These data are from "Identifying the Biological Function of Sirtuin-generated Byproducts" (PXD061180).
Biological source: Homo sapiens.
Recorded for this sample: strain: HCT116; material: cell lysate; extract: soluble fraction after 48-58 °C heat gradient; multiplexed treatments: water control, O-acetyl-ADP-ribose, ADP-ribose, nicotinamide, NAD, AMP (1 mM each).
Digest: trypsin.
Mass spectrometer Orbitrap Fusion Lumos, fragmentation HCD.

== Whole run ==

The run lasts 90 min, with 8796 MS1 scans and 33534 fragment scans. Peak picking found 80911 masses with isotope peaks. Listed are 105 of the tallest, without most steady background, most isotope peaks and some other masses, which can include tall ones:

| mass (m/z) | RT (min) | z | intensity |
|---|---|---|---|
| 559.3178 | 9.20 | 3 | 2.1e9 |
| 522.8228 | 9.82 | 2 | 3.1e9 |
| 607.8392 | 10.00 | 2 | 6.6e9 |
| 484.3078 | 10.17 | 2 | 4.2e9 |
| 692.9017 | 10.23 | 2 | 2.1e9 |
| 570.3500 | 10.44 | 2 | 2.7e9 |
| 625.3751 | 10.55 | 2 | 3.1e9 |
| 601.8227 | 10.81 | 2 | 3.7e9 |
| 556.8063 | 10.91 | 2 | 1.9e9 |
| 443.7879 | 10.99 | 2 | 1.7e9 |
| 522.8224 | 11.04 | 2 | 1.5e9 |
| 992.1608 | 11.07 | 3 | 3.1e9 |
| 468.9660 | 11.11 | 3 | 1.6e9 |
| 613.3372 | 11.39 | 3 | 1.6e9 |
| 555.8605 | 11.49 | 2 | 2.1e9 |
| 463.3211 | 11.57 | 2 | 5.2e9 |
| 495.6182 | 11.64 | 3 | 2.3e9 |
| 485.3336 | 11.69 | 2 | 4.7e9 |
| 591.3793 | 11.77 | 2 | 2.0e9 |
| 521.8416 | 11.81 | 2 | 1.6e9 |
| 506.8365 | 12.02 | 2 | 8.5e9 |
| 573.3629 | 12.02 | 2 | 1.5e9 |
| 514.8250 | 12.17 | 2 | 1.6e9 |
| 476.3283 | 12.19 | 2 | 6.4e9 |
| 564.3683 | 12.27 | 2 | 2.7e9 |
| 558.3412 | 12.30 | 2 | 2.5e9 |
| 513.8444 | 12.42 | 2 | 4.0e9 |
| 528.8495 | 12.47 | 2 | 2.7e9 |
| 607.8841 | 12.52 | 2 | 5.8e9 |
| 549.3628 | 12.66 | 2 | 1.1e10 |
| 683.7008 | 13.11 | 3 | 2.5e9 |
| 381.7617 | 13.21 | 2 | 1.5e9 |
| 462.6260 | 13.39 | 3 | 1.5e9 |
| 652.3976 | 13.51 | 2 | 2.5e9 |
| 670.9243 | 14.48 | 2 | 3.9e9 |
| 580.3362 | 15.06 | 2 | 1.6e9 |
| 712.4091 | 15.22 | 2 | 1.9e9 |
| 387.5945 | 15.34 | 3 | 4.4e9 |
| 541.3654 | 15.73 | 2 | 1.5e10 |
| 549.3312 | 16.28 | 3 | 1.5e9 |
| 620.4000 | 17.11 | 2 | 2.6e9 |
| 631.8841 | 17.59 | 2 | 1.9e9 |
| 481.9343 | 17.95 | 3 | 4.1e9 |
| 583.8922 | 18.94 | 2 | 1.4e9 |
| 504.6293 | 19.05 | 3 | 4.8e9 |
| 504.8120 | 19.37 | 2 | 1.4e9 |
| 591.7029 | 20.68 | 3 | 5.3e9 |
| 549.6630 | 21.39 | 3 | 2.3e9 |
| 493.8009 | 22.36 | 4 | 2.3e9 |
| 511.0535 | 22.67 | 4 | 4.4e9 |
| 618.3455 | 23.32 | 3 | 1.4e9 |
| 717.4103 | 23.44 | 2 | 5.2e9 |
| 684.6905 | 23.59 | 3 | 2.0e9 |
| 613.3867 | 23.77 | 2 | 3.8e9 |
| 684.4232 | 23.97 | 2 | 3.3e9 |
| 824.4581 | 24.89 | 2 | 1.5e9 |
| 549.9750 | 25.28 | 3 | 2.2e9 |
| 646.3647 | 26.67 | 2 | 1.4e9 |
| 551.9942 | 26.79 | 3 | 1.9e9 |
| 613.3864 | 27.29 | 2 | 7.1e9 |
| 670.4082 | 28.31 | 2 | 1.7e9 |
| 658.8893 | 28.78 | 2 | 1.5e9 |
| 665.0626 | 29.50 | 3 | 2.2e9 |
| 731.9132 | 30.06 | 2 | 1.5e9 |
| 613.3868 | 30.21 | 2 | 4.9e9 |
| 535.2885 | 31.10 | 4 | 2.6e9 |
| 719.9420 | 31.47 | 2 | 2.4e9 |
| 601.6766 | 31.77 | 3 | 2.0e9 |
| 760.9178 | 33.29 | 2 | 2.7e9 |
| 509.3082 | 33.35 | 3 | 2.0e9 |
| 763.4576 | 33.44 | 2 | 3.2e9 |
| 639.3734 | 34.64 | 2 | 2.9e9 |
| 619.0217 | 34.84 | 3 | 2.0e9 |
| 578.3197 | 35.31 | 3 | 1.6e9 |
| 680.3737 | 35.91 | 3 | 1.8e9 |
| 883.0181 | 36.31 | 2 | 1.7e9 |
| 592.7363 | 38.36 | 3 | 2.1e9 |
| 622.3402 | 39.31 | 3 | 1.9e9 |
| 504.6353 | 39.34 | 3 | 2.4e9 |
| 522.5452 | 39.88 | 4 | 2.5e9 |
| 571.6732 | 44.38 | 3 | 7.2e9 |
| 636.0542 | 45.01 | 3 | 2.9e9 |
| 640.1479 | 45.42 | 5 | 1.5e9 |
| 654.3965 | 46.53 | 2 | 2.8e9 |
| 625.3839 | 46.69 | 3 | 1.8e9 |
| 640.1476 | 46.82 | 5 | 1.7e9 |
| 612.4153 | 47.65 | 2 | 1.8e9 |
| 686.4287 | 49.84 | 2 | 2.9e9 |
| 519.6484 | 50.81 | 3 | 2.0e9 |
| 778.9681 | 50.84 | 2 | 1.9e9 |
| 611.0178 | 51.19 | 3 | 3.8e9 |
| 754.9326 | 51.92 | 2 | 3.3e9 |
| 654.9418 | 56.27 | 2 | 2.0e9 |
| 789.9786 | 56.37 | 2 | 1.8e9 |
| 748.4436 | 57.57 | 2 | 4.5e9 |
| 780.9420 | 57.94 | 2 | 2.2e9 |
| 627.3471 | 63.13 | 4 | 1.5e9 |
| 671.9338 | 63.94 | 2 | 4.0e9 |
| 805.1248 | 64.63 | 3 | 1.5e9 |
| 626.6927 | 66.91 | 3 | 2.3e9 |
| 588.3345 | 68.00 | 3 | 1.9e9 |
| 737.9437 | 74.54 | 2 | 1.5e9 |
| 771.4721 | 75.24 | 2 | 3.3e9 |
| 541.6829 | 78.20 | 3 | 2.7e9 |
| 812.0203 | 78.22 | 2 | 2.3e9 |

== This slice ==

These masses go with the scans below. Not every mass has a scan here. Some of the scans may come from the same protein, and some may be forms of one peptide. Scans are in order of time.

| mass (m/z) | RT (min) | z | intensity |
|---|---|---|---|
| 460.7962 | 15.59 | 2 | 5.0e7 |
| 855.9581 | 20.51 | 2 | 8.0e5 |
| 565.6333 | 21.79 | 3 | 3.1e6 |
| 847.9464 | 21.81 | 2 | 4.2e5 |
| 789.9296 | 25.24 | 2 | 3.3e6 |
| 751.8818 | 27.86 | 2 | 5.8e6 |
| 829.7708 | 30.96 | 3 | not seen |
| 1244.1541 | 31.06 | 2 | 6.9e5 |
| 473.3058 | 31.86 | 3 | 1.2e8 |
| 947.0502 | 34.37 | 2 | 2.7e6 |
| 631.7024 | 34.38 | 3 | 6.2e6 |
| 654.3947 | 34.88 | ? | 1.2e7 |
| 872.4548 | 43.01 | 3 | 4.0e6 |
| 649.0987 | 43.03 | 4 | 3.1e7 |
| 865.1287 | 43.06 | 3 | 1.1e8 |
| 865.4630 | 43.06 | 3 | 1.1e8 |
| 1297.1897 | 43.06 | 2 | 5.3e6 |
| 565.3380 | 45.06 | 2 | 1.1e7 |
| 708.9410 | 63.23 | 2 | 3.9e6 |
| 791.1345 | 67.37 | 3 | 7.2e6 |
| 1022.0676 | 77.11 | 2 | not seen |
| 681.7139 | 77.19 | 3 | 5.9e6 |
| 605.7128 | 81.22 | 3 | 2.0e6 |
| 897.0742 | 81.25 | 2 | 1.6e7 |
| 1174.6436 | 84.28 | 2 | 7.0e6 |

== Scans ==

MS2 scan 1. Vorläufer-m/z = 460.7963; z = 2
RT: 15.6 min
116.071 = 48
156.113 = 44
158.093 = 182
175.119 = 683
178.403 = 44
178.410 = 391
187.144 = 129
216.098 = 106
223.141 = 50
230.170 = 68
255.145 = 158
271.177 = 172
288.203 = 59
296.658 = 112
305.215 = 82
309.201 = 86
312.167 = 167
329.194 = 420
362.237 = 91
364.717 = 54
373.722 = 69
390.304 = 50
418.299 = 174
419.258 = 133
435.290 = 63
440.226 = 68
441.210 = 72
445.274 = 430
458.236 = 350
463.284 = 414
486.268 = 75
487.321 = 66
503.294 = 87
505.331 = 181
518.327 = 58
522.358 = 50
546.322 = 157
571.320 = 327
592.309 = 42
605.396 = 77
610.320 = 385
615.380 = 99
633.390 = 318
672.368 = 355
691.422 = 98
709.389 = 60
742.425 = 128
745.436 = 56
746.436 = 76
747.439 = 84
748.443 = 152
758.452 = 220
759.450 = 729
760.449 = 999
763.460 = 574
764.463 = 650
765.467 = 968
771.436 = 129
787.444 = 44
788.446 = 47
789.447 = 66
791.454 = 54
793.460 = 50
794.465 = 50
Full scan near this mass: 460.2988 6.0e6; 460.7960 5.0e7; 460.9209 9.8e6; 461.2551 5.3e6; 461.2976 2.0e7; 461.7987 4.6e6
Best match: no peptide assigned

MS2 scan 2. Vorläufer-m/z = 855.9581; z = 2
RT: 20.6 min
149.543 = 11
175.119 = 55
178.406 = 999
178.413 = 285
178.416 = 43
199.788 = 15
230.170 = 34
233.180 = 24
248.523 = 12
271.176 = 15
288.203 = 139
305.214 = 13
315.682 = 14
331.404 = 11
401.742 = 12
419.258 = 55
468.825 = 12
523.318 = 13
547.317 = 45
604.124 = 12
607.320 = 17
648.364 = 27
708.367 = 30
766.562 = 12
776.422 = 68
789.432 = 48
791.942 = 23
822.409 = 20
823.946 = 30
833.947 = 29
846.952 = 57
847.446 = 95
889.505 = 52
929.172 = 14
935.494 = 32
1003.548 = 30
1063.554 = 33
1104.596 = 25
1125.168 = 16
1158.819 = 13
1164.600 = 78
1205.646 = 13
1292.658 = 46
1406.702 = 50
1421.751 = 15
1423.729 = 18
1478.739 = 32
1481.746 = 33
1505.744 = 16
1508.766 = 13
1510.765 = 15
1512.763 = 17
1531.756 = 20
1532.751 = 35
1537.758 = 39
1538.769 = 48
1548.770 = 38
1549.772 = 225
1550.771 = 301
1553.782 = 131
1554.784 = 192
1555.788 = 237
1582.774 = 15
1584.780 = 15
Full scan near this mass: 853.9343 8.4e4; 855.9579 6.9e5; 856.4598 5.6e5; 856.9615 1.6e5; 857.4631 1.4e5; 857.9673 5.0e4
Best match: (tmtpro)-NQTQLNTTW(diox)LR (prob. 90%)
Protein: Pseudouridylate synthase 7 homolog (PUS7, Q96PZ0)
Assigned peaks:
  175.119 y1
  288.203 y2
  607.320 y4
  708.367 y5
  822.409 y6
  935.494 y7
  1063.554 y8
  1164.600 y9
  1292.658 y10
  419.258 b1
  547.317 b2
  648.364 b3
  776.422 b4
  889.505 b5
  1003.548 b6
  1104.596 b7
  1205.646 b8
  271.176 y2-NH3
  846.952 precursor-H2O++
  847.446 precursor-NH3++
  305.214 cleaved tag

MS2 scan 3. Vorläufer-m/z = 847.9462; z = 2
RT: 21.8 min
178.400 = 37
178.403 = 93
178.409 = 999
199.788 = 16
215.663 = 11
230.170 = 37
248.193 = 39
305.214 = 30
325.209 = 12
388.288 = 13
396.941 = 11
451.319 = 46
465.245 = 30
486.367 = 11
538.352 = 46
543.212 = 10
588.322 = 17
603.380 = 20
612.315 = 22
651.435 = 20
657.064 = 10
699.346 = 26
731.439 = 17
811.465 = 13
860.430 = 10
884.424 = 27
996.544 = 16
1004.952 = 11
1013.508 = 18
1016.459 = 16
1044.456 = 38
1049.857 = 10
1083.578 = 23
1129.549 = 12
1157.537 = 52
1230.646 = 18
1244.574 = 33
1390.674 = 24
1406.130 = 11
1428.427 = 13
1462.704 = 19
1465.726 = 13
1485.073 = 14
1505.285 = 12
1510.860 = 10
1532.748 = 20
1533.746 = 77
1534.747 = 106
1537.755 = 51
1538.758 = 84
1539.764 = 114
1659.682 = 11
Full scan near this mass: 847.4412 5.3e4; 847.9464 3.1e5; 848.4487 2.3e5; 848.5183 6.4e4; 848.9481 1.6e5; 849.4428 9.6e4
Best match: (tmtpro)-C(cam)FSGQC(cam)ISK(tmtpro) (prob. 99%)
Protein: Complement component C7 (C7, P10643)
Assigned peaks:
  451.319 y1
  538.352 y2
  651.435 y3
  811.465 y4
  996.544 y6
  1083.578 y7
  1230.646 y8
  465.245 b1
  612.315 b2
  699.346 b3
  884.424 b5
  1044.456 b6
  1157.537 b7
  1244.574 b8
  1016.459 a6
  1129.549 a7
  305.214 cleaved tag

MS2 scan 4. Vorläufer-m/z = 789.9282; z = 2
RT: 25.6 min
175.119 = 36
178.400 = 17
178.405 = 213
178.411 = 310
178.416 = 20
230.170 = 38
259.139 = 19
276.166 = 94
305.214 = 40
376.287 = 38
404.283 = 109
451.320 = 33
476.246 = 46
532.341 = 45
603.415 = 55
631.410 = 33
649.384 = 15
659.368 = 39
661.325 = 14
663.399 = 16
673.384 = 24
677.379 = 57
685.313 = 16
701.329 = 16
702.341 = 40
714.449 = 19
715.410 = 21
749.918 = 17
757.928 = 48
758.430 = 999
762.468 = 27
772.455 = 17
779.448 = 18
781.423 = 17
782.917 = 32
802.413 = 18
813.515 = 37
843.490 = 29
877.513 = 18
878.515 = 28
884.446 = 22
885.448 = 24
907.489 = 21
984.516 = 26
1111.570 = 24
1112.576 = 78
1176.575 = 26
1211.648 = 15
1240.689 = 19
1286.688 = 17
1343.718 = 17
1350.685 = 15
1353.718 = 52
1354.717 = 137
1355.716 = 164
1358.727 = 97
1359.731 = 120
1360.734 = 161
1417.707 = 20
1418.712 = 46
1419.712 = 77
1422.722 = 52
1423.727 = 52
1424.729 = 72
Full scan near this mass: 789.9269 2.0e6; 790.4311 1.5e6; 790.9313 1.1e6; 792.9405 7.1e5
Best match: (tmtpro)-VQVM(ox)VPEAETR (prob. 90%)
Protein: BOS complex subunit NOMO3 (NOMO3, P69849) (or a close relative)
Assigned peaks:
  175.119 y1
  276.166 y2
  476.246 y4
  702.341 y6
  404.283 b1
  532.341 b2
  631.410 b3
  877.513 b5
  259.139 y2-NH3
  685.313 y6-NH3
  884.446 y8-CH4SO
  1111.570 y10-CH4SO
  714.449 b4-CH4SO
  813.515 b5-CH4SO
  376.287 a1
  603.415 a3
  757.928 precursor-CH4SO++
  305.214 cleaved tag
  885.448 y8-CH4SO iso1

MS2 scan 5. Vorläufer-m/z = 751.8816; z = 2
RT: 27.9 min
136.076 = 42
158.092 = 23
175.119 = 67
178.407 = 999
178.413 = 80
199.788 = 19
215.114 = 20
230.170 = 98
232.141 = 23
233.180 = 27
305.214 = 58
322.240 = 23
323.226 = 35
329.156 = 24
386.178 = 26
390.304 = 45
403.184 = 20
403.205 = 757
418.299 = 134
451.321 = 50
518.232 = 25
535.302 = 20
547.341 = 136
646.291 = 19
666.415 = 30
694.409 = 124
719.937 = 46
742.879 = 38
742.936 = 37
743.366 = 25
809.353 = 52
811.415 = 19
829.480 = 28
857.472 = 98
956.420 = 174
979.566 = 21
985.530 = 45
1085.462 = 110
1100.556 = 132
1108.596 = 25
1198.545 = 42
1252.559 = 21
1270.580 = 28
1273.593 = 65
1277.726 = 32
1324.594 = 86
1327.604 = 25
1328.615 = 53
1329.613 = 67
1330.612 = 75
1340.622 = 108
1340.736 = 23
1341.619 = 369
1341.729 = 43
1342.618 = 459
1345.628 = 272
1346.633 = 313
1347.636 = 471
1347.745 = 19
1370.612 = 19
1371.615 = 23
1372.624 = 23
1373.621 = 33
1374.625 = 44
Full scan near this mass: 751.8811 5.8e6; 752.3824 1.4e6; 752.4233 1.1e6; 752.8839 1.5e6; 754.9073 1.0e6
Best match: (tmtpro)-LEFYQDGNGR (prob. 99%)
Protein: BOS complex subunit NOMO3 (NOMO3, P69849) (or a close relative)
Assigned peaks:
  175.119 y1
  232.141 y2
  403.205 y4
  518.232 y5
  646.291 y6
  809.353 y7
  956.420 y8
  1085.462 y9
  418.299 b1
  547.341 b2
  694.409 b3
  857.472 b4
  985.530 b5
  1100.556 b6
  158.092 y1-NH3
  215.114 y2-NH3
  329.156 y3-NH3
  386.178 y4-NH3
  390.304 a1
  666.415 a3
  829.480 a4
  742.879 precursor-H2O++
  743.366 precursor-NH3++
  136.076 Y immonium
  305.214 cleaved tag

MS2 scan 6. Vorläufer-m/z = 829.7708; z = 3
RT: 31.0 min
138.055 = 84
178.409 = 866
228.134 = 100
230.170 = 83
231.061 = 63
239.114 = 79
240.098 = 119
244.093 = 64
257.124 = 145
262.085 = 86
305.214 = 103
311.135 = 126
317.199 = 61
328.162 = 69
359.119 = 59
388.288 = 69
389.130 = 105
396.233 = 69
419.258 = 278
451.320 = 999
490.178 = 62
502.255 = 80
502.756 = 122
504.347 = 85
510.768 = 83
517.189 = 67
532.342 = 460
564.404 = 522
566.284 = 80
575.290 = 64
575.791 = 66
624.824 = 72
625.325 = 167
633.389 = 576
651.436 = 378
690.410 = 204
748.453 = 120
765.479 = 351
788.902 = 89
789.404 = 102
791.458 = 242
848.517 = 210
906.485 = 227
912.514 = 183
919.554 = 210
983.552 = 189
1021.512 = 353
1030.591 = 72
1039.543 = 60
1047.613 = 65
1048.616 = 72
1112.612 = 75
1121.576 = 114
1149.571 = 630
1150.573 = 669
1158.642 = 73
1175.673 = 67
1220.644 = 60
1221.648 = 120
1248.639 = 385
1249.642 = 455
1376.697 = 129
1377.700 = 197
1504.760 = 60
Best match: (tmtpro)-NITGTDDQVQQAM(ox)NSLK(tmtpro) (prob. 99%)
Protein: Pseudouridylate synthase 7 homolog (PUS7, Q96PZ0)
Assigned peaks:
  451.320 y1
  564.404 y2
  651.436 y3
  765.479 y4
  912.514 y5
  983.552 y6
  419.258 b1
  532.342 b2
  633.389 b3
  690.410 b4
  791.458 b5
  906.485 b6
  1021.512 b7
  1149.571 b8
  1248.639 b9
  1376.697 b10
  1504.760 b11
  748.453 y4-NH3
  848.517 y5-CH4SO
  919.554 y6-CH4SO
  1047.613 y7-CH4SO
  1175.673 y8-CH4SO
  1221.648 y8-H2O
  504.347 a2
  1121.576 a8
  1220.644 a9
  228.134 int QV
  231.061 int DD
  244.093 int DQ
  257.124 int QQ
  262.085 int M(ox)N
  328.162 int QQA
  359.119 int DDQ
  389.130 int GTDD
  305.214 cleaved tag
  1048.616 y7-CH4SO iso1
  1150.573 b8 iso1
  1249.642 b9 iso1
  1377.700 b10 iso1

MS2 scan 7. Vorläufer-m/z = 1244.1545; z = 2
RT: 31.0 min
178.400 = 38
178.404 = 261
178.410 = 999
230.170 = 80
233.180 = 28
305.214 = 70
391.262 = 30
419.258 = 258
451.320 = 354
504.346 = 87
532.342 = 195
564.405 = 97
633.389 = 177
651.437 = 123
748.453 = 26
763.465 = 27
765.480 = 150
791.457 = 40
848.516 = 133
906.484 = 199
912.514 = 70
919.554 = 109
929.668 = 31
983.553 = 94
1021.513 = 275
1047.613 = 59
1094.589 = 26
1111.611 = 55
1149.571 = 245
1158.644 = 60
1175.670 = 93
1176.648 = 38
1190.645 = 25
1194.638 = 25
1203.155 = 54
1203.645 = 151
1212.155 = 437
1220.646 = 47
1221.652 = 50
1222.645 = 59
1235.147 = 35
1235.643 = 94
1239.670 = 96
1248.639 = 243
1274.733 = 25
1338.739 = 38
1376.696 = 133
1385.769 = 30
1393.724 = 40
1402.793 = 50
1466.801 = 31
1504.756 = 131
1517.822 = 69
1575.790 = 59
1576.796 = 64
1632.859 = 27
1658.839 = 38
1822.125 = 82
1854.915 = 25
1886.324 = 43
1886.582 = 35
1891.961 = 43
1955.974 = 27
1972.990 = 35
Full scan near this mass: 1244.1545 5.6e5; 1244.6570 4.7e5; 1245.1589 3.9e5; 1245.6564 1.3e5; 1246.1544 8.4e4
Same neutral mass as scan 6, at another charge and at about the same time. Recurring here: that scan's b10, b11, y1, y2, y3, y4, y5 and y6.
Best match: (tmtpro)-NITGTDDQVQQAM(ox)NSLK(tmtpro) (prob. 99%)
Protein: Pseudouridylate synthase 7 homolog (PUS7, Q96PZ0)
Assigned peaks:
  451.320 y1
  564.405 y2
  651.437 y3
  765.480 y4
  912.514 y5
  983.553 y6
  1111.611 y7
  1239.670 y8
  1338.739 y9
  1466.801 y10
  1854.915 y14
  1955.974 y15
  419.258 b1
  532.342 b2
  633.389 b3
  791.457 b5
  906.484 b6
  1021.513 b7
  1149.571 b8
  1248.639 b9
  1376.696 b10
  1504.756 b11
  1575.790 b12
  748.453 y4-NH3
  848.516 y5-CH4SO
  919.554 y6-CH4SO
  1047.613 y7-CH4SO
  1094.589 y7-NH3
  1175.670 y8-CH4SO
  1221.652 y8-H2O
  1222.645 y8-NH3
  1274.733 y9-CH4SO
  1402.793 y10-CH4SO
  1517.822 y11-CH4SO
  1632.859 y12-CH4SO
  1891.961 y15-CH4SO
  1658.839 b13-CH4SO
  1972.990 b16-CH4SO
  391.262 a1
  504.346 a2
  763.465 a5
  1220.646 a9
  1212.155 precursor-CH4SO++
  1235.147 precursor-H2O++
  1235.643 precursor-NH3++
  305.214 cleaved tag
  1576.796 b12 iso1

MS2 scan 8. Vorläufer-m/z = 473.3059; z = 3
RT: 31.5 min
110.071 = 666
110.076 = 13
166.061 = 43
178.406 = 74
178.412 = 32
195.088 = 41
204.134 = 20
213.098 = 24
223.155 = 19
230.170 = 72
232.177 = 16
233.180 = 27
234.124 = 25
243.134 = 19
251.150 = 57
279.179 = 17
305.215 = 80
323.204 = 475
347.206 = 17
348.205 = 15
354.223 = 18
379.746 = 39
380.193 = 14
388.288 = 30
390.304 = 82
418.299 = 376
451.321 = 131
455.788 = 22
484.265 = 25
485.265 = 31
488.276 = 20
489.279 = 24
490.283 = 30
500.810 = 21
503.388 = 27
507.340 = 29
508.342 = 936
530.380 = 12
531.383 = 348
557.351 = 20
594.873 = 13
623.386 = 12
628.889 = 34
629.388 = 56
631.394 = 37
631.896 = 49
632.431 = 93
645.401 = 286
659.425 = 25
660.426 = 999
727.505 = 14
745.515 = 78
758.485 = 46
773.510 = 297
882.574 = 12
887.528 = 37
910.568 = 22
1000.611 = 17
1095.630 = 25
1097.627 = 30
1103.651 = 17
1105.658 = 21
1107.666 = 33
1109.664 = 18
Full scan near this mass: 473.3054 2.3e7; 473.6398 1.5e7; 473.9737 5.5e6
Best match: (tmtpro)-LIEIHGK(tmtpro) (prob. 99%)
Protein: BOS complex subunit NOMO3 (NOMO3, P69849) (or a close relative)
Assigned peaks:
  451.321 y1
  508.342 y2
  645.401 y3
  323.204 y3++
  758.485 y4
  379.746 y4++
  887.528 y5
  1000.611 y6
  500.810 y6++
  418.299 b1
  531.383 b2
  660.426 b3
  773.510 b4
  910.568 b5
  455.788 b5++
  390.304 a1
  503.388 a2
  632.431 a3
  745.515 a4
  882.574 a5
  195.088 int HG
  223.155 int IH-CO
  243.134 int IE
  251.150 int IH
  380.193 int EIH
  110.071 H immonium
  305.215 cleaved tag

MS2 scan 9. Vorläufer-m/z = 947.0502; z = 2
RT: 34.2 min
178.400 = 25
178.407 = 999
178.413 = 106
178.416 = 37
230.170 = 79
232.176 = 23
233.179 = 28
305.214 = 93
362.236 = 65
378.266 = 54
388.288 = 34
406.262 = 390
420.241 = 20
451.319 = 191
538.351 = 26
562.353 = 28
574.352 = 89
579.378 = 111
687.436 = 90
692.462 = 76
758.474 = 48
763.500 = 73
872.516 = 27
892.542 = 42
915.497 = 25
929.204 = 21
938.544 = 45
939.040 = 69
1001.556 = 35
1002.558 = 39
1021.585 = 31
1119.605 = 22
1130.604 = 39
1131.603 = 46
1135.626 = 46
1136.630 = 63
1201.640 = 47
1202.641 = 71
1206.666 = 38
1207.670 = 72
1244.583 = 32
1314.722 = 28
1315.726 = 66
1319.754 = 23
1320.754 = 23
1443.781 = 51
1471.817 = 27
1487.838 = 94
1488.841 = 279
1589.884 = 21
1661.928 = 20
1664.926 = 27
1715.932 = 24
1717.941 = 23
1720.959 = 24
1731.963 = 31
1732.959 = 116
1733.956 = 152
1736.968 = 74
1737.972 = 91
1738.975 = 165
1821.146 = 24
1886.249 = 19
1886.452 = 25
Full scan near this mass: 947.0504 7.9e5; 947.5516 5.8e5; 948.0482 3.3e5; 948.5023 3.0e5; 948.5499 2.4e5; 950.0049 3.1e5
Best match: (tmtpro)-TPALANEEALQK(tmtpro) (prob. 99%)
Protein: Mitochondrial fission regulator 1 (MTFR1, Q15390)
Assigned peaks:
  451.319 y1
  579.378 y2
  692.462 y3
  763.500 y4
  892.542 y5
  1021.585 y6
  1135.626 y7
  1206.666 y8
  1319.754 y9
  1487.838 y11
  406.262 b1
  574.352 b3
  687.436 b4
  758.474 b5
  872.516 b6
  1001.556 b7
  1130.604 b8
  1201.640 b9
  1314.722 b10
  562.353 y2-NH3
  378.266 a1
  938.544 precursor-NH3++
  305.214 cleaved tag
  939.040 precursor-NH3++ iso1
  1002.558 b7 iso1
  1131.603 b8 iso1
  1136.630 y7 iso1
  1320.754 y9 iso1

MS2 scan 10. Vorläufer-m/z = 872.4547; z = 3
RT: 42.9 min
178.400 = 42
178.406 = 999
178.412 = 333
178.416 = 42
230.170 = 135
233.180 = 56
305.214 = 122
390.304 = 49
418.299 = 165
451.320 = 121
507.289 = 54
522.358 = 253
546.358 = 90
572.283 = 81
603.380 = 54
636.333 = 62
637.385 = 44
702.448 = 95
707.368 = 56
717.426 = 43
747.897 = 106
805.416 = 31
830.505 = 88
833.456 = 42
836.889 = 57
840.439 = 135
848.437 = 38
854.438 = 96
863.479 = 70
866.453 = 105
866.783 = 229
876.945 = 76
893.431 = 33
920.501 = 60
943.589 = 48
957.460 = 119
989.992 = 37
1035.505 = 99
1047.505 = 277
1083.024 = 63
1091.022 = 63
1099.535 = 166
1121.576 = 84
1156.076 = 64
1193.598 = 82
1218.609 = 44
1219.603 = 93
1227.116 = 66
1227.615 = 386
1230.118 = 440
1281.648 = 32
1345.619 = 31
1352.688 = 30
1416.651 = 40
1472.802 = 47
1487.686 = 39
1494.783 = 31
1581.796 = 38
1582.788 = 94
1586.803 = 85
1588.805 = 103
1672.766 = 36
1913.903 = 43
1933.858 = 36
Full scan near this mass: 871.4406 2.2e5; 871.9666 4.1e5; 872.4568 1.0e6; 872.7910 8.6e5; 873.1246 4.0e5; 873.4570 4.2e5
Best match: (tmtpro)-LQGVGALGQAASDNSGPEDAK(tmtpro) plus a sodium ion in place of a proton (+21.982 Da), site not determined (prob. 90%)
Protein: BOS complex subunit NOMO3 (NOMO3, P69849) (or a close relative)
Assigned peaks:
  451.320 y1
  522.358 y2
  637.385 y3
  863.479 y5
  920.501 y6
  1121.576 y8
  1345.619 y10
  1416.651 y11
  1487.686 y12
  1672.766 y14
  836.889 y14++
  893.431 y15++
  1913.903 y17
  957.460 y17++
  1035.505 y19++
  1099.535 y20++
  418.299 b1
  546.358 b2
  603.380 b3
  702.448 b4
  830.505 b6
  943.589 b7
  1494.783 b13
  1091.022 y20-NH3++
  390.304 a1
  866.453 precursor-H2O+++
  866.783 precursor-NH3+++
  305.214 cleaved tag

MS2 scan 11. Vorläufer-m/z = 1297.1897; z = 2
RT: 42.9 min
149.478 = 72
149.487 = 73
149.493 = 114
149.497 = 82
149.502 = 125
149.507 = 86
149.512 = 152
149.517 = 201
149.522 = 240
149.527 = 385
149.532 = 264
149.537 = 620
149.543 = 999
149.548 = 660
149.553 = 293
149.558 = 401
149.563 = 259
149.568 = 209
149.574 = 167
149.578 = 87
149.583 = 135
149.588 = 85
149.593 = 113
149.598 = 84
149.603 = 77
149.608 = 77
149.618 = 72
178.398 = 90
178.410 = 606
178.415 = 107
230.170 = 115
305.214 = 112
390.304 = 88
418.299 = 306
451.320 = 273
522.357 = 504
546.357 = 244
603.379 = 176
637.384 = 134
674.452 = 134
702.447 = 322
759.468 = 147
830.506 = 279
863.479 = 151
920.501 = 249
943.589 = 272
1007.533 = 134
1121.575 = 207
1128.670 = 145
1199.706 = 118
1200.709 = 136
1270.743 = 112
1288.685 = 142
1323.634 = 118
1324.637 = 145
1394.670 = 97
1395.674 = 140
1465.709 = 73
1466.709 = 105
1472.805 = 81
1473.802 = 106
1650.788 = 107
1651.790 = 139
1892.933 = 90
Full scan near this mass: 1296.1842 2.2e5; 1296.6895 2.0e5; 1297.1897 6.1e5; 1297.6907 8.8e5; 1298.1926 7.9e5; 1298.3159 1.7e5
Relative to scan 10, this peptide measures about 21.98 Da lighter. The peaks in common include scan 10's b6, b7, y1, y2, y3, y5, y6 and y8. Shifted by that mass: that scan's b13 to 1472.805, y10 to 1323.634, y11 to 1394.670, y12 to 1465.709, y14 to 1650.788.
Best match: (tmtpro)-LQGVGALGQAASDNSGPEDAK(tmtpro) (prob. 99%)
Protein: BOS complex subunit NOMO3 (NOMO3, P69849) (or a close relative)
Assigned peaks:
  451.320 y1
  522.357 y2
  637.384 y3
  863.479 y5
  920.501 y6
  1007.533 y7
  1121.575 y8
  1323.634 y10
  1394.670 y11
  1465.709 y12
  1650.788 y14
  418.299 b1
  546.357 b2
  603.379 b3
  702.447 b4
  759.468 b5
  830.506 b6
  943.589 b7
  1128.670 b9
  1199.706 b10
  1270.743 b11
  1472.805 b13
  390.304 a1
  674.452 a4
  1288.685 precursor-NH3++
  305.214 cleaved tag
  1200.709 b10 iso1
  1324.637 y10 iso1
  1395.674 y11 iso1
  1466.709 y12 iso1
  1473.802 b13 iso1
  1651.790 y14 iso1

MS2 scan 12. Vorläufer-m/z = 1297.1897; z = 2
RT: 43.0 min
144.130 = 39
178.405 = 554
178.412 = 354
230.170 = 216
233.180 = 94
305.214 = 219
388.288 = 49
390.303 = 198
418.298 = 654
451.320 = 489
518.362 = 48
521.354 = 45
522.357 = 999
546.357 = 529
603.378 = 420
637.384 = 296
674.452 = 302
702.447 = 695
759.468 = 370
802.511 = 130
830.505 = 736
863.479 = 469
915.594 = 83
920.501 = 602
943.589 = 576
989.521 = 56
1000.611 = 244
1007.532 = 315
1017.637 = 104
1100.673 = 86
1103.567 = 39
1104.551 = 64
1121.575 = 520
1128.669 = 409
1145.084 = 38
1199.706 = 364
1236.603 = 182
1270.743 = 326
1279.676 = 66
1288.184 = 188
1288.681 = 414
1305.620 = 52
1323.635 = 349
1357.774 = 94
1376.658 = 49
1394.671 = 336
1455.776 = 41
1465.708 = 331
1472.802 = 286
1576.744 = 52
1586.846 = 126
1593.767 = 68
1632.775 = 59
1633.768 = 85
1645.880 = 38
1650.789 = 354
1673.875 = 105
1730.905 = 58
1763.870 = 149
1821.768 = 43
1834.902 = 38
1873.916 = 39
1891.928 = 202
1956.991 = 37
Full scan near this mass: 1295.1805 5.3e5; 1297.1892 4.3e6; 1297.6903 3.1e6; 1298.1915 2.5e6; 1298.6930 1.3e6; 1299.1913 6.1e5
The same precursor as scan 11 and at about the same time. The peaks in common include scan 11's y5, y6, y7, y8, y10, y11, y12 and y14.
Best match: (tmtpro)-LQGVGALGQAASDNSGPEDAK(tmtpro) (prob. 99%)
Protein: BOS complex subunit NOMO3 (NOMO3, P69849) (or a close relative)
Assigned peaks:
  451.320 y1
  522.357 y2
  637.384 y3
  863.479 y5
  920.501 y6
  1007.532 y7
  1121.575 y8
  1236.603 y9
  1323.635 y10
  1394.671 y11
  1465.708 y12
  1593.767 y13
  1650.789 y14
  1763.870 y15
  1834.902 y16
  1891.928 y17
  418.298 b1
  546.357 b2
  603.378 b3
  702.447 b4
  759.468 b5
  830.505 b6
  943.589 b7
  1000.611 b8
  1128.669 b9
  1199.706 b10
  1270.743 b11
  1357.774 b12
  1472.802 b13
  1586.846 b14
  1673.875 b15
  1730.905 b16
  1956.991 b18
  989.521 y7-H2O
  1103.567 y8-H2O
  1104.551 y8-NH3
  1305.620 y10-H2O
  1376.658 y11-H2O
  1576.744 y13-NH3
  1632.775 y14-H2O
  1633.768 y14-NH3
  1873.916 y17-H2O
  1455.776 b13-NH3
  390.303 a1
  518.362 a2
  674.452 a4
  802.511 a6
  915.594 a7
  1100.673 a9
  1645.880 a15
  1288.184 precursor-H2O++
  1288.681 precursor-NH3++
  305.214 cleaved tag

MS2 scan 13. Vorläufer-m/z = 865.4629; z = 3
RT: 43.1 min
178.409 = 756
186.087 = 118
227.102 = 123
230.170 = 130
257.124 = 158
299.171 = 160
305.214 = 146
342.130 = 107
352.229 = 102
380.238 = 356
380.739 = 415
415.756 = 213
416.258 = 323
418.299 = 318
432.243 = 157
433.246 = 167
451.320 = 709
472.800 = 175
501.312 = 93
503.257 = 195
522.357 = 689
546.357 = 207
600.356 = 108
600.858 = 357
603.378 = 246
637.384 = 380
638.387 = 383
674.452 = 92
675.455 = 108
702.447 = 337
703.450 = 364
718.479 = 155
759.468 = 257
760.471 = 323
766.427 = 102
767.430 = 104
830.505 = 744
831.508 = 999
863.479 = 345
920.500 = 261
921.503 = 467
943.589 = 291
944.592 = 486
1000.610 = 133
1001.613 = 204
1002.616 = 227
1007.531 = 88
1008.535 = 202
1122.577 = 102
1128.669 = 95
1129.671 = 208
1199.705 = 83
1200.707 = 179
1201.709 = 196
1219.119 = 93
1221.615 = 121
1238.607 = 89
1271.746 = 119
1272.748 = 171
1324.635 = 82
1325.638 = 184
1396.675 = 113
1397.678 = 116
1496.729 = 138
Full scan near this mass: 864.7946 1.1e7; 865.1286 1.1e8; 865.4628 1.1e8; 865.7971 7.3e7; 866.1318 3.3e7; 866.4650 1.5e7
Best match: (tmtpro)-LQGVGALGQAASDNSGPEDAK(tmtpro) isolated at M+1 (prob. 98%)
Protein: BOS complex subunit NOMO3 (NOMO3, P69849) (or a close relative)
Assigned peaks:
  451.320 y1
  522.357 y2
  637.384 y3
  766.427 y4
  863.479 y5
  432.243 y5++
  920.500 y6
  1007.531 y7
  418.299 b1
  546.357 b2
  603.378 b3
  702.447 b4
  759.468 b5
  830.505 b6
  943.589 b7
  1000.610 b8
  1128.669 b9
  1199.705 b10
  674.452 a4
  257.124 int GQA
  299.171 int LGQ
  342.130 int PED
  305.214 cleaved tag
  638.387 y3 iso1
  675.455 a4 iso1
  703.450 b4 iso1
  760.471 b5 iso1
  767.430 y4 iso1
  831.508 b6 iso1
  921.503 y6 iso1
  944.592 b7 iso1
  1001.613 b8 iso1
  1002.616 b8 iso2
  1008.535 y7 iso1
  1129.671 b9 iso1
  1200.707 b10 iso1
  1201.709 b10 iso2

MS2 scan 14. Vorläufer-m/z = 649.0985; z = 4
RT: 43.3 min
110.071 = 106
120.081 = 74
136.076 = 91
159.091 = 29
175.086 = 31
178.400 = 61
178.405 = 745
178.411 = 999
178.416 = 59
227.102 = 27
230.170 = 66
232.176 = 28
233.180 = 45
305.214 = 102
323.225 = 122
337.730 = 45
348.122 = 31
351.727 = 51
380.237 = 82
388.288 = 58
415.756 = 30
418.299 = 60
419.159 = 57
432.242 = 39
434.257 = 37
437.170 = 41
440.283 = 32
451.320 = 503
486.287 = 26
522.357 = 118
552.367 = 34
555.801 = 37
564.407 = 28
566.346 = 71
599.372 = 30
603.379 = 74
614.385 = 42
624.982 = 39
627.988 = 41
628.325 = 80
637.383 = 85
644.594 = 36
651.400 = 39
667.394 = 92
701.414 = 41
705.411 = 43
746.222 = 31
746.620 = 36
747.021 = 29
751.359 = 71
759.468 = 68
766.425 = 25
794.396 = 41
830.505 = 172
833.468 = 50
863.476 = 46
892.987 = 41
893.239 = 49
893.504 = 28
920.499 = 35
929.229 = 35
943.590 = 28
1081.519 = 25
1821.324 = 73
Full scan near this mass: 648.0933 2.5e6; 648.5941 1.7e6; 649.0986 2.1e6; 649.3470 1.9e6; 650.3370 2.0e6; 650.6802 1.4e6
Same neutral mass as scan 11, at another charge and at about the same time. Recurring here: that scan's b5, b6, b7, y1, y2, y3, y5 and y6.
Best match: (tmtpro)-LQGVGALGQAASDNSGPEDAK(tmtpro) (prob. 99%)
Protein: BOS complex subunit NOMO3 (NOMO3, P69849) (or a close relative)
Assigned peaks:
  451.320 y1
  522.357 y2
  637.383 y3
  766.425 y4
  863.476 y5
  432.242 y5++
  920.499 y6
  418.299 b1
  603.379 b3
  759.468 b5
  830.505 b6
  943.590 b7
  644.594 precursor-H2O++++
  305.214 cleaved tag

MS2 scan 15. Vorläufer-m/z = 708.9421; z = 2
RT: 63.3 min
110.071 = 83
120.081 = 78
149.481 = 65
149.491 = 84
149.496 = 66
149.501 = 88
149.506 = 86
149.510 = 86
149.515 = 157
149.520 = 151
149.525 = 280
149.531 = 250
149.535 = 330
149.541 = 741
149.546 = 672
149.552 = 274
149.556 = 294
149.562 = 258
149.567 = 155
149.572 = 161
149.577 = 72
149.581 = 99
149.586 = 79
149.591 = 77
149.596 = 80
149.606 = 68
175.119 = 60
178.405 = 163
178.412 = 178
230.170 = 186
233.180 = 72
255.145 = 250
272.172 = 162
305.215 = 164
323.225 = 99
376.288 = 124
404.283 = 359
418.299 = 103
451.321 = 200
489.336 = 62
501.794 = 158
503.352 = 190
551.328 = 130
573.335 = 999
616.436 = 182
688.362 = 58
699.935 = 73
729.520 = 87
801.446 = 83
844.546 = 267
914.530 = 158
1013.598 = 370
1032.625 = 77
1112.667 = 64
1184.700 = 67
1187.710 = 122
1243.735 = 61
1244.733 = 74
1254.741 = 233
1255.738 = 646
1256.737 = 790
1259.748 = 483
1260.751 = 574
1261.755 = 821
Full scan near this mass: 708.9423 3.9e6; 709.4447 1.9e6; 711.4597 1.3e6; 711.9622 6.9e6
Best match: (tmtpro)-VVLLDSTLPR (prob. 99%)
Protein: BOS complex subunit NOMO3 (NOMO3, P69849) (or a close relative)
Assigned peaks:
  175.119 y1
  272.172 y2
  573.335 y5
  688.362 y6
  801.446 y7
  914.530 y8
  1013.598 y9
  404.283 b1
  503.352 b2
  616.436 b3
  729.520 b4
  844.546 b5
  1032.625 b7
  255.145 y2-NH3
  376.288 a1
  699.935 precursor-H2O++
  305.215 cleaved tag

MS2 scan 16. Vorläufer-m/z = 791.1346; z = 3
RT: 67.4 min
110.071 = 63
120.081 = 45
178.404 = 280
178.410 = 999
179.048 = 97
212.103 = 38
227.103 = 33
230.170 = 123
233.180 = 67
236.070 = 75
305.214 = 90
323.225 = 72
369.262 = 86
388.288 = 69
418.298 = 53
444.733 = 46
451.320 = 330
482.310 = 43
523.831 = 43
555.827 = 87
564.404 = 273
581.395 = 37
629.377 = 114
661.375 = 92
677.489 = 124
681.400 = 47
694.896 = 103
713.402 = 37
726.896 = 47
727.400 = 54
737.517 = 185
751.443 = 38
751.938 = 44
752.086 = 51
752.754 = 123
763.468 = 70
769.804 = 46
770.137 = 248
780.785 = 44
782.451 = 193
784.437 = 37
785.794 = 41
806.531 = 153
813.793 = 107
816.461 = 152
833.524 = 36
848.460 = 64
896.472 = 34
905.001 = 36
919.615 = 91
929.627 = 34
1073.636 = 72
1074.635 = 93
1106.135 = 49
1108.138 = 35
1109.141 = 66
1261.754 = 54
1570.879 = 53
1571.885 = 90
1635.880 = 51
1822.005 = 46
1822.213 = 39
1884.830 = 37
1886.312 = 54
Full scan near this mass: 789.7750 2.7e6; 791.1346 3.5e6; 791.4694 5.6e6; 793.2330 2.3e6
Best match: (tmtpro)-K(tmtpro)PEM(ox)PNMLEILK(tmtpro) (prob. 99%)
Protein: Mitochondrial fission regulator 1 (MTFR1, Q15390)
Assigned peaks:
  451.320 y1
  564.404 y2
  677.489 y3
  806.531 y4
  919.615 y5
  1261.754 y8
  737.517 b1
  369.262 b1++
  482.310 b3++
  555.827 b4++
  661.375 b6++
  726.896 b7++
  1570.879 y11-CH4SO
  769.804 precursor-CH4SO+++
  305.214 cleaved tag
  727.400 b7++ iso1
  1571.885 y11-CH4SO iso1

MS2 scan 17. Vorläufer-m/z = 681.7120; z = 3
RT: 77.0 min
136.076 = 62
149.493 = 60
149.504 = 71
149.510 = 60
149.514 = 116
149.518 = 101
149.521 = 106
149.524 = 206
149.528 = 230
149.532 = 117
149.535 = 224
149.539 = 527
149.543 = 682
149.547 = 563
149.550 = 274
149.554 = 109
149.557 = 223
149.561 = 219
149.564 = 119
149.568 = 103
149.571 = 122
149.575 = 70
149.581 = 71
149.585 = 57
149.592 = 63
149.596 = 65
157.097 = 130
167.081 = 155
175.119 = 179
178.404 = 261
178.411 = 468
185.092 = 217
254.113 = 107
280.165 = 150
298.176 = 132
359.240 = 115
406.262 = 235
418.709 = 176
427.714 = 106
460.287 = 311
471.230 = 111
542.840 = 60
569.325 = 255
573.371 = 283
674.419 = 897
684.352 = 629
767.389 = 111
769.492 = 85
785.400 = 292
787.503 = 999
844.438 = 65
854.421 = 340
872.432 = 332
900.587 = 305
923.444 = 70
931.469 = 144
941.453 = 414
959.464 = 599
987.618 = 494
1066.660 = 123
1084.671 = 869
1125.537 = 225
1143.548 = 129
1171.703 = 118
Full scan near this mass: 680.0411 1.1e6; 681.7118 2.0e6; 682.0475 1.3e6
Best match: (tmtpro)-TYDTSSPSILTLTAIR (prob. 99%)
Protein: BOS complex subunit NOMO3 (NOMO3, P69849) (or a close relative)
Assigned peaks:
  175.119 y1
  359.240 y3
  460.287 y4
  573.371 y5
  674.419 y6
  787.503 y7
  900.587 y8
  987.618 y9
  1084.671 y10
  542.840 y10++
  1171.703 y11
  406.262 b1
  569.325 b2
  684.352 b3
  785.400 b4
  872.432 b5
  959.464 b6
  1143.548 b8
  769.492 y7-H2O
  1066.660 y10-H2O
  767.389 b4-H2O
  854.421 b5-H2O
  941.453 b6-H2O
  1125.537 b8-H2O
  844.438 a5
  931.469 a6
  157.097 int SP-CO
  167.081 int SP-H2O
  185.092 int SP
  280.165 int PSI-H2O
  298.176 int PSI
  136.076 Y immonium

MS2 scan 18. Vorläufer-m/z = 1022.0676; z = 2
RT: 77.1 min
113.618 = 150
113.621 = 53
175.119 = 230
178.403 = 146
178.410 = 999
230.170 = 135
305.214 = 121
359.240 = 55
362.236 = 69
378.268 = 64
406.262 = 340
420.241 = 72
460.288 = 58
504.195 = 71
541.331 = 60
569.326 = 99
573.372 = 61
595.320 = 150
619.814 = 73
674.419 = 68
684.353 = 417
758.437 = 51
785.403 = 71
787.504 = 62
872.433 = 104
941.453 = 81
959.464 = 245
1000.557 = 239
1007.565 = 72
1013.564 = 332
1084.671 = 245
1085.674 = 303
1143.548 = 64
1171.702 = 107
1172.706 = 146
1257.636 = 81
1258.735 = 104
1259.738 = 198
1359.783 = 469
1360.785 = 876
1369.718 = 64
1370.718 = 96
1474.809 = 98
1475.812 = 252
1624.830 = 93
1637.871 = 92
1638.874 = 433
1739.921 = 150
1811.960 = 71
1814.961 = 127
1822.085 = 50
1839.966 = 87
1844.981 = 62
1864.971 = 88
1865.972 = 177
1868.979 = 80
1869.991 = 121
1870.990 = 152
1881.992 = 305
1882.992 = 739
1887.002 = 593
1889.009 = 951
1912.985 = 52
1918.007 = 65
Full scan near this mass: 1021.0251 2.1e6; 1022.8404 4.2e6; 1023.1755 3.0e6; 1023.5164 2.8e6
Same neutral mass as scan 17, at another charge and at about the same time. Recurring here: scan 17's y1, y3, y4, y5, y6, y7, y10 and y11.
Best match: (tmtpro)-TYDTSSPSILTLTAIR (prob. 99%)
Protein: BOS complex subunit NOMO3 (NOMO3, P69849) (or a close relative)
Assigned peaks:
  175.119 y1
  359.240 y3
  460.288 y4
  573.372 y5
  674.419 y6
  787.504 y7
  1084.671 y10
  1171.702 y11
  1258.735 y12
  1359.783 y13
  1474.809 y14
  1637.871 y15
  406.262 b1
  569.326 b2
  684.353 b3
  785.403 b4
  872.433 b5
  959.464 b6
  1143.548 b8
  1369.718 b10
  941.453 b6-H2O
  378.268 a1
  541.331 a2
  1013.564 precursor-NH3++
  305.214 cleaved tag
  1085.674 y10 iso1
  1172.706 y11 iso1
  1370.718 b10 iso1

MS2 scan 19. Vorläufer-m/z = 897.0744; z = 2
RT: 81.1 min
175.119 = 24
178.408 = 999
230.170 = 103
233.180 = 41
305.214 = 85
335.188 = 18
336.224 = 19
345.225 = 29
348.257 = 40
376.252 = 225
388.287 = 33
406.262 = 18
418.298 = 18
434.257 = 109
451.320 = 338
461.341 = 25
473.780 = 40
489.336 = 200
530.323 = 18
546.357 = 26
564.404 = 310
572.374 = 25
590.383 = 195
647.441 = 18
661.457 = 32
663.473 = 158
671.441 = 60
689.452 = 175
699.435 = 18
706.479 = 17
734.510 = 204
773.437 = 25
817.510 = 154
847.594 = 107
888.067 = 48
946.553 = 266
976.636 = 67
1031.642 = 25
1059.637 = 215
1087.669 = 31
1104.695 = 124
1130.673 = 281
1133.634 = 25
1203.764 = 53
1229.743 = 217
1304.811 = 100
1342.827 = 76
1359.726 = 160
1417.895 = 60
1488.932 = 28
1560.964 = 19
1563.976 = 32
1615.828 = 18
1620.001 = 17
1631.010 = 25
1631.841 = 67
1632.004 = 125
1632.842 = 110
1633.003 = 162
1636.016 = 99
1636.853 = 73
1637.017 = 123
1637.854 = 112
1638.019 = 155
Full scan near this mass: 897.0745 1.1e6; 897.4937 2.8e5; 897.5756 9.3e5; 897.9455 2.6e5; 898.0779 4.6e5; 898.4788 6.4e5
Best match: (tmtpro)-AITVQEIAVLK(tmtpro) (prob. 99%)
Protein: Pseudouridylate synthase 7 homolog (PUS7, Q96PZ0)
Assigned peaks:
  451.320 y1
  564.404 y2
  663.473 y3
  734.510 y4
  847.594 y5
  976.636 y6
  1104.695 y7
  1203.764 y8
  1304.811 y9
  1417.895 y10
  376.252 b1
  489.336 b2
  590.383 b3
  689.452 b4
  817.510 b5
  946.553 b6
  1059.637 b7
  1130.673 b8
  1229.743 b9
  1342.827 b10
  1087.669 y7-NH3
  572.374 b3-H2O
  671.441 b4-H2O
  348.257 a1
  461.341 a2
  661.457 a4
  1031.642 a7
  888.067 precursor-H2O++
  305.214 cleaved tag

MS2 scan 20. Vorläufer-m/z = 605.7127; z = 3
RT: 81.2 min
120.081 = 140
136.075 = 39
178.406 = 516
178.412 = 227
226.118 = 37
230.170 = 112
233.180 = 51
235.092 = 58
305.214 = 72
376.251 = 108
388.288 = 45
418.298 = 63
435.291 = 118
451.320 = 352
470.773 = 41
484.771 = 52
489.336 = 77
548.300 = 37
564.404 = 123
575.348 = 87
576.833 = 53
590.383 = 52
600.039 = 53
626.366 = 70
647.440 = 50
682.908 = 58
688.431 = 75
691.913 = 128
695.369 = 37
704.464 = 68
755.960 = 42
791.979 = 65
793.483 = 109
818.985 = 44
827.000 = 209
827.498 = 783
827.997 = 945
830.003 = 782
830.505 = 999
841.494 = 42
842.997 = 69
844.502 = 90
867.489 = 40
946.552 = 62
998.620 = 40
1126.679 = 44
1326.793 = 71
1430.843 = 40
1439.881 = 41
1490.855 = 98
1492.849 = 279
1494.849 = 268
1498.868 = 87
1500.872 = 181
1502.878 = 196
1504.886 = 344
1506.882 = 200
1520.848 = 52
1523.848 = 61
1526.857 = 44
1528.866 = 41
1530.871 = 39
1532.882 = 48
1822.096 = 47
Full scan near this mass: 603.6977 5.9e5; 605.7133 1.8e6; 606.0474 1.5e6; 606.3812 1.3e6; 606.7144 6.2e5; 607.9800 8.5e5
Best match: no peptide assigned

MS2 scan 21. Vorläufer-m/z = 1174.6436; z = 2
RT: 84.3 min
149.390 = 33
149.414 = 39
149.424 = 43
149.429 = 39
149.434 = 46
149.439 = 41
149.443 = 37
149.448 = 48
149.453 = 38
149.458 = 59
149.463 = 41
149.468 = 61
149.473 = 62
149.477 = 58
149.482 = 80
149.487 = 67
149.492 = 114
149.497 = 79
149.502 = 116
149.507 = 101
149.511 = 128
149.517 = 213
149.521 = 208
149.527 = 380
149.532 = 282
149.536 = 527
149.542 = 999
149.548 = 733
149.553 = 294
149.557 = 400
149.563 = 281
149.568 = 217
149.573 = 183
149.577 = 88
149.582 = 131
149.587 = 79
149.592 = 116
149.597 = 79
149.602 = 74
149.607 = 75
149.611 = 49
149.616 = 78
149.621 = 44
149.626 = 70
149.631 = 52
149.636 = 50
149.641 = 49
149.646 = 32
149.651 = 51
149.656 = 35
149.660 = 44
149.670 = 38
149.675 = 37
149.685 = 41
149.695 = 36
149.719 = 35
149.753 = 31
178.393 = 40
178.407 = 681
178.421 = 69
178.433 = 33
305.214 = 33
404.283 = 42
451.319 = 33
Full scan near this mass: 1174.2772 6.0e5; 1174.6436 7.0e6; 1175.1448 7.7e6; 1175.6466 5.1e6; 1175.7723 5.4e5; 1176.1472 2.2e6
Best match: (tmtpro)-VIEVGNNDIDDVNIIVFR (prob. 60%); other (prob. 40%)
Protein: BOS complex subunit NOMO3 (NOMO3, P69849) (or a close relative), if the peptide is right
Assigned peaks:
  404.283 b1
  305.214 cleaved tag

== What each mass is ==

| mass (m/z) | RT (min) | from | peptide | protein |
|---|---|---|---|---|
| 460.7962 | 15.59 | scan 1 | unlabelled | - |
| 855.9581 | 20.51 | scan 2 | (tmtpro)-NQTQLNTTW(diox)LR | PUS7 |
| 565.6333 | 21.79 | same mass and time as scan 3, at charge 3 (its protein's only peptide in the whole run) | (tmtpro)-C(cam)FSGQC(cam)ISK(tmtpro) | C7 (rests on one peptide) |
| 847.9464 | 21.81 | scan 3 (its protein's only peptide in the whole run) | (tmtpro)-C(cam)FSGQC(cam)ISK(tmtpro) | C7 (rests on one peptide) |
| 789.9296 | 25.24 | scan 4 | (tmtpro)-VQVM(ox)VPEAETR | NOMO3 (or a close relative) |
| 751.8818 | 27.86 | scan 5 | (tmtpro)-LEFYQDGNGR | NOMO3 (or a close relative) |
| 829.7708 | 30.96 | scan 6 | (tmtpro)-NITGTDDQVQQAM(ox)NSLK(tmtpro) | PUS7 |
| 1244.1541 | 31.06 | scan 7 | (tmtpro)-NITGTDDQVQQAM(ox)NSLK(tmtpro) | PUS7 |
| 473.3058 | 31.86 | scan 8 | (tmtpro)-LIEIHGK(tmtpro) | NOMO3 (or a close relative) |
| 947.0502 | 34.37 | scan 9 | (tmtpro)-TPALANEEALQK(tmtpro) | MTFR1 |
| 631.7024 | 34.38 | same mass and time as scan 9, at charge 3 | (tmtpro)-TPALANEEALQK(tmtpro) | MTFR1 |
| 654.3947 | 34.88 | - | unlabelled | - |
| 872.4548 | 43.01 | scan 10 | (tmtpro)-LQGVGALGQAASDNSGPEDAK(tmtpro) and a sodium ion in place of a proton (+21.982 Da), position not fixed by the fragments | NOMO3 (or a close relative) |
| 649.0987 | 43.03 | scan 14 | (tmtpro)-LQGVGALGQAASDNSGPEDAK(tmtpro) | NOMO3 (or a close relative) |
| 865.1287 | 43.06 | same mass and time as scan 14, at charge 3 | (tmtpro)-LQGVGALGQAASDNSGPEDAK(tmtpro) | NOMO3 (or a close relative) |
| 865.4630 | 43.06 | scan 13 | (tmtpro)-LQGVGALGQAASDNSGPEDAK(tmtpro) isolated at M+1 | NOMO3 (or a close relative) |
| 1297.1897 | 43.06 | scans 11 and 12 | (tmtpro)-LQGVGALGQAASDNSGPEDAK(tmtpro) | NOMO3 (or a close relative) |
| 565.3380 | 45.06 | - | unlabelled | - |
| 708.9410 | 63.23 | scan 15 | (tmtpro)-VVLLDSTLPR | NOMO3 (or a close relative) |
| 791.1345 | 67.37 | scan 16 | (tmtpro)-K(tmtpro)PEM(ox)PNMLEILK(tmtpro) | MTFR1 |
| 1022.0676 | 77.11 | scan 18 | (tmtpro)-TYDTSSPSILTLTAIR | NOMO3 (or a close relative) |
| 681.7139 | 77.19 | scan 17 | (tmtpro)-TYDTSSPSILTLTAIR | NOMO3 (or a close relative) |
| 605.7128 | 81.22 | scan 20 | unlabelled | - |
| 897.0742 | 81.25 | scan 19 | (tmtpro)-AITVQEIAVLK(tmtpro) | PUS7 |
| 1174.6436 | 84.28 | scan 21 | (tmtpro)-VIEVGNNDIDDVNIIVFR (uncertain) | NOMO3 (or a close relative), if the peptide is right |

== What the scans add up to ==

- Scans 2, 6, 7 and 19: 3 peptides of Pseudouridylate synthase 7 homolog (PUS7, Q96PZ0). These scans cover residues 297-307, 351-367 and 651-661 of its 661 residues.
- Scans 4, 5, 8, 10, 11, 12, 13, 14, 15, 17 and 18: 6 peptides of BOS complex subunit NOMO3 (NOMO3, P69849). These scans cover residues 464-474, 602-611, 650-665, 792-798, 1111-1120 and 1191-1211 of its 1222 residues. Each could also come from a close relative. Scan 21 may belong here too.
- Scans 9 and 16: 2 peptides of Mitochondrial fission regulator 1 (MTFR1, Q15390). These scans cover residues 132-143 and 232-243 of its 333 residues.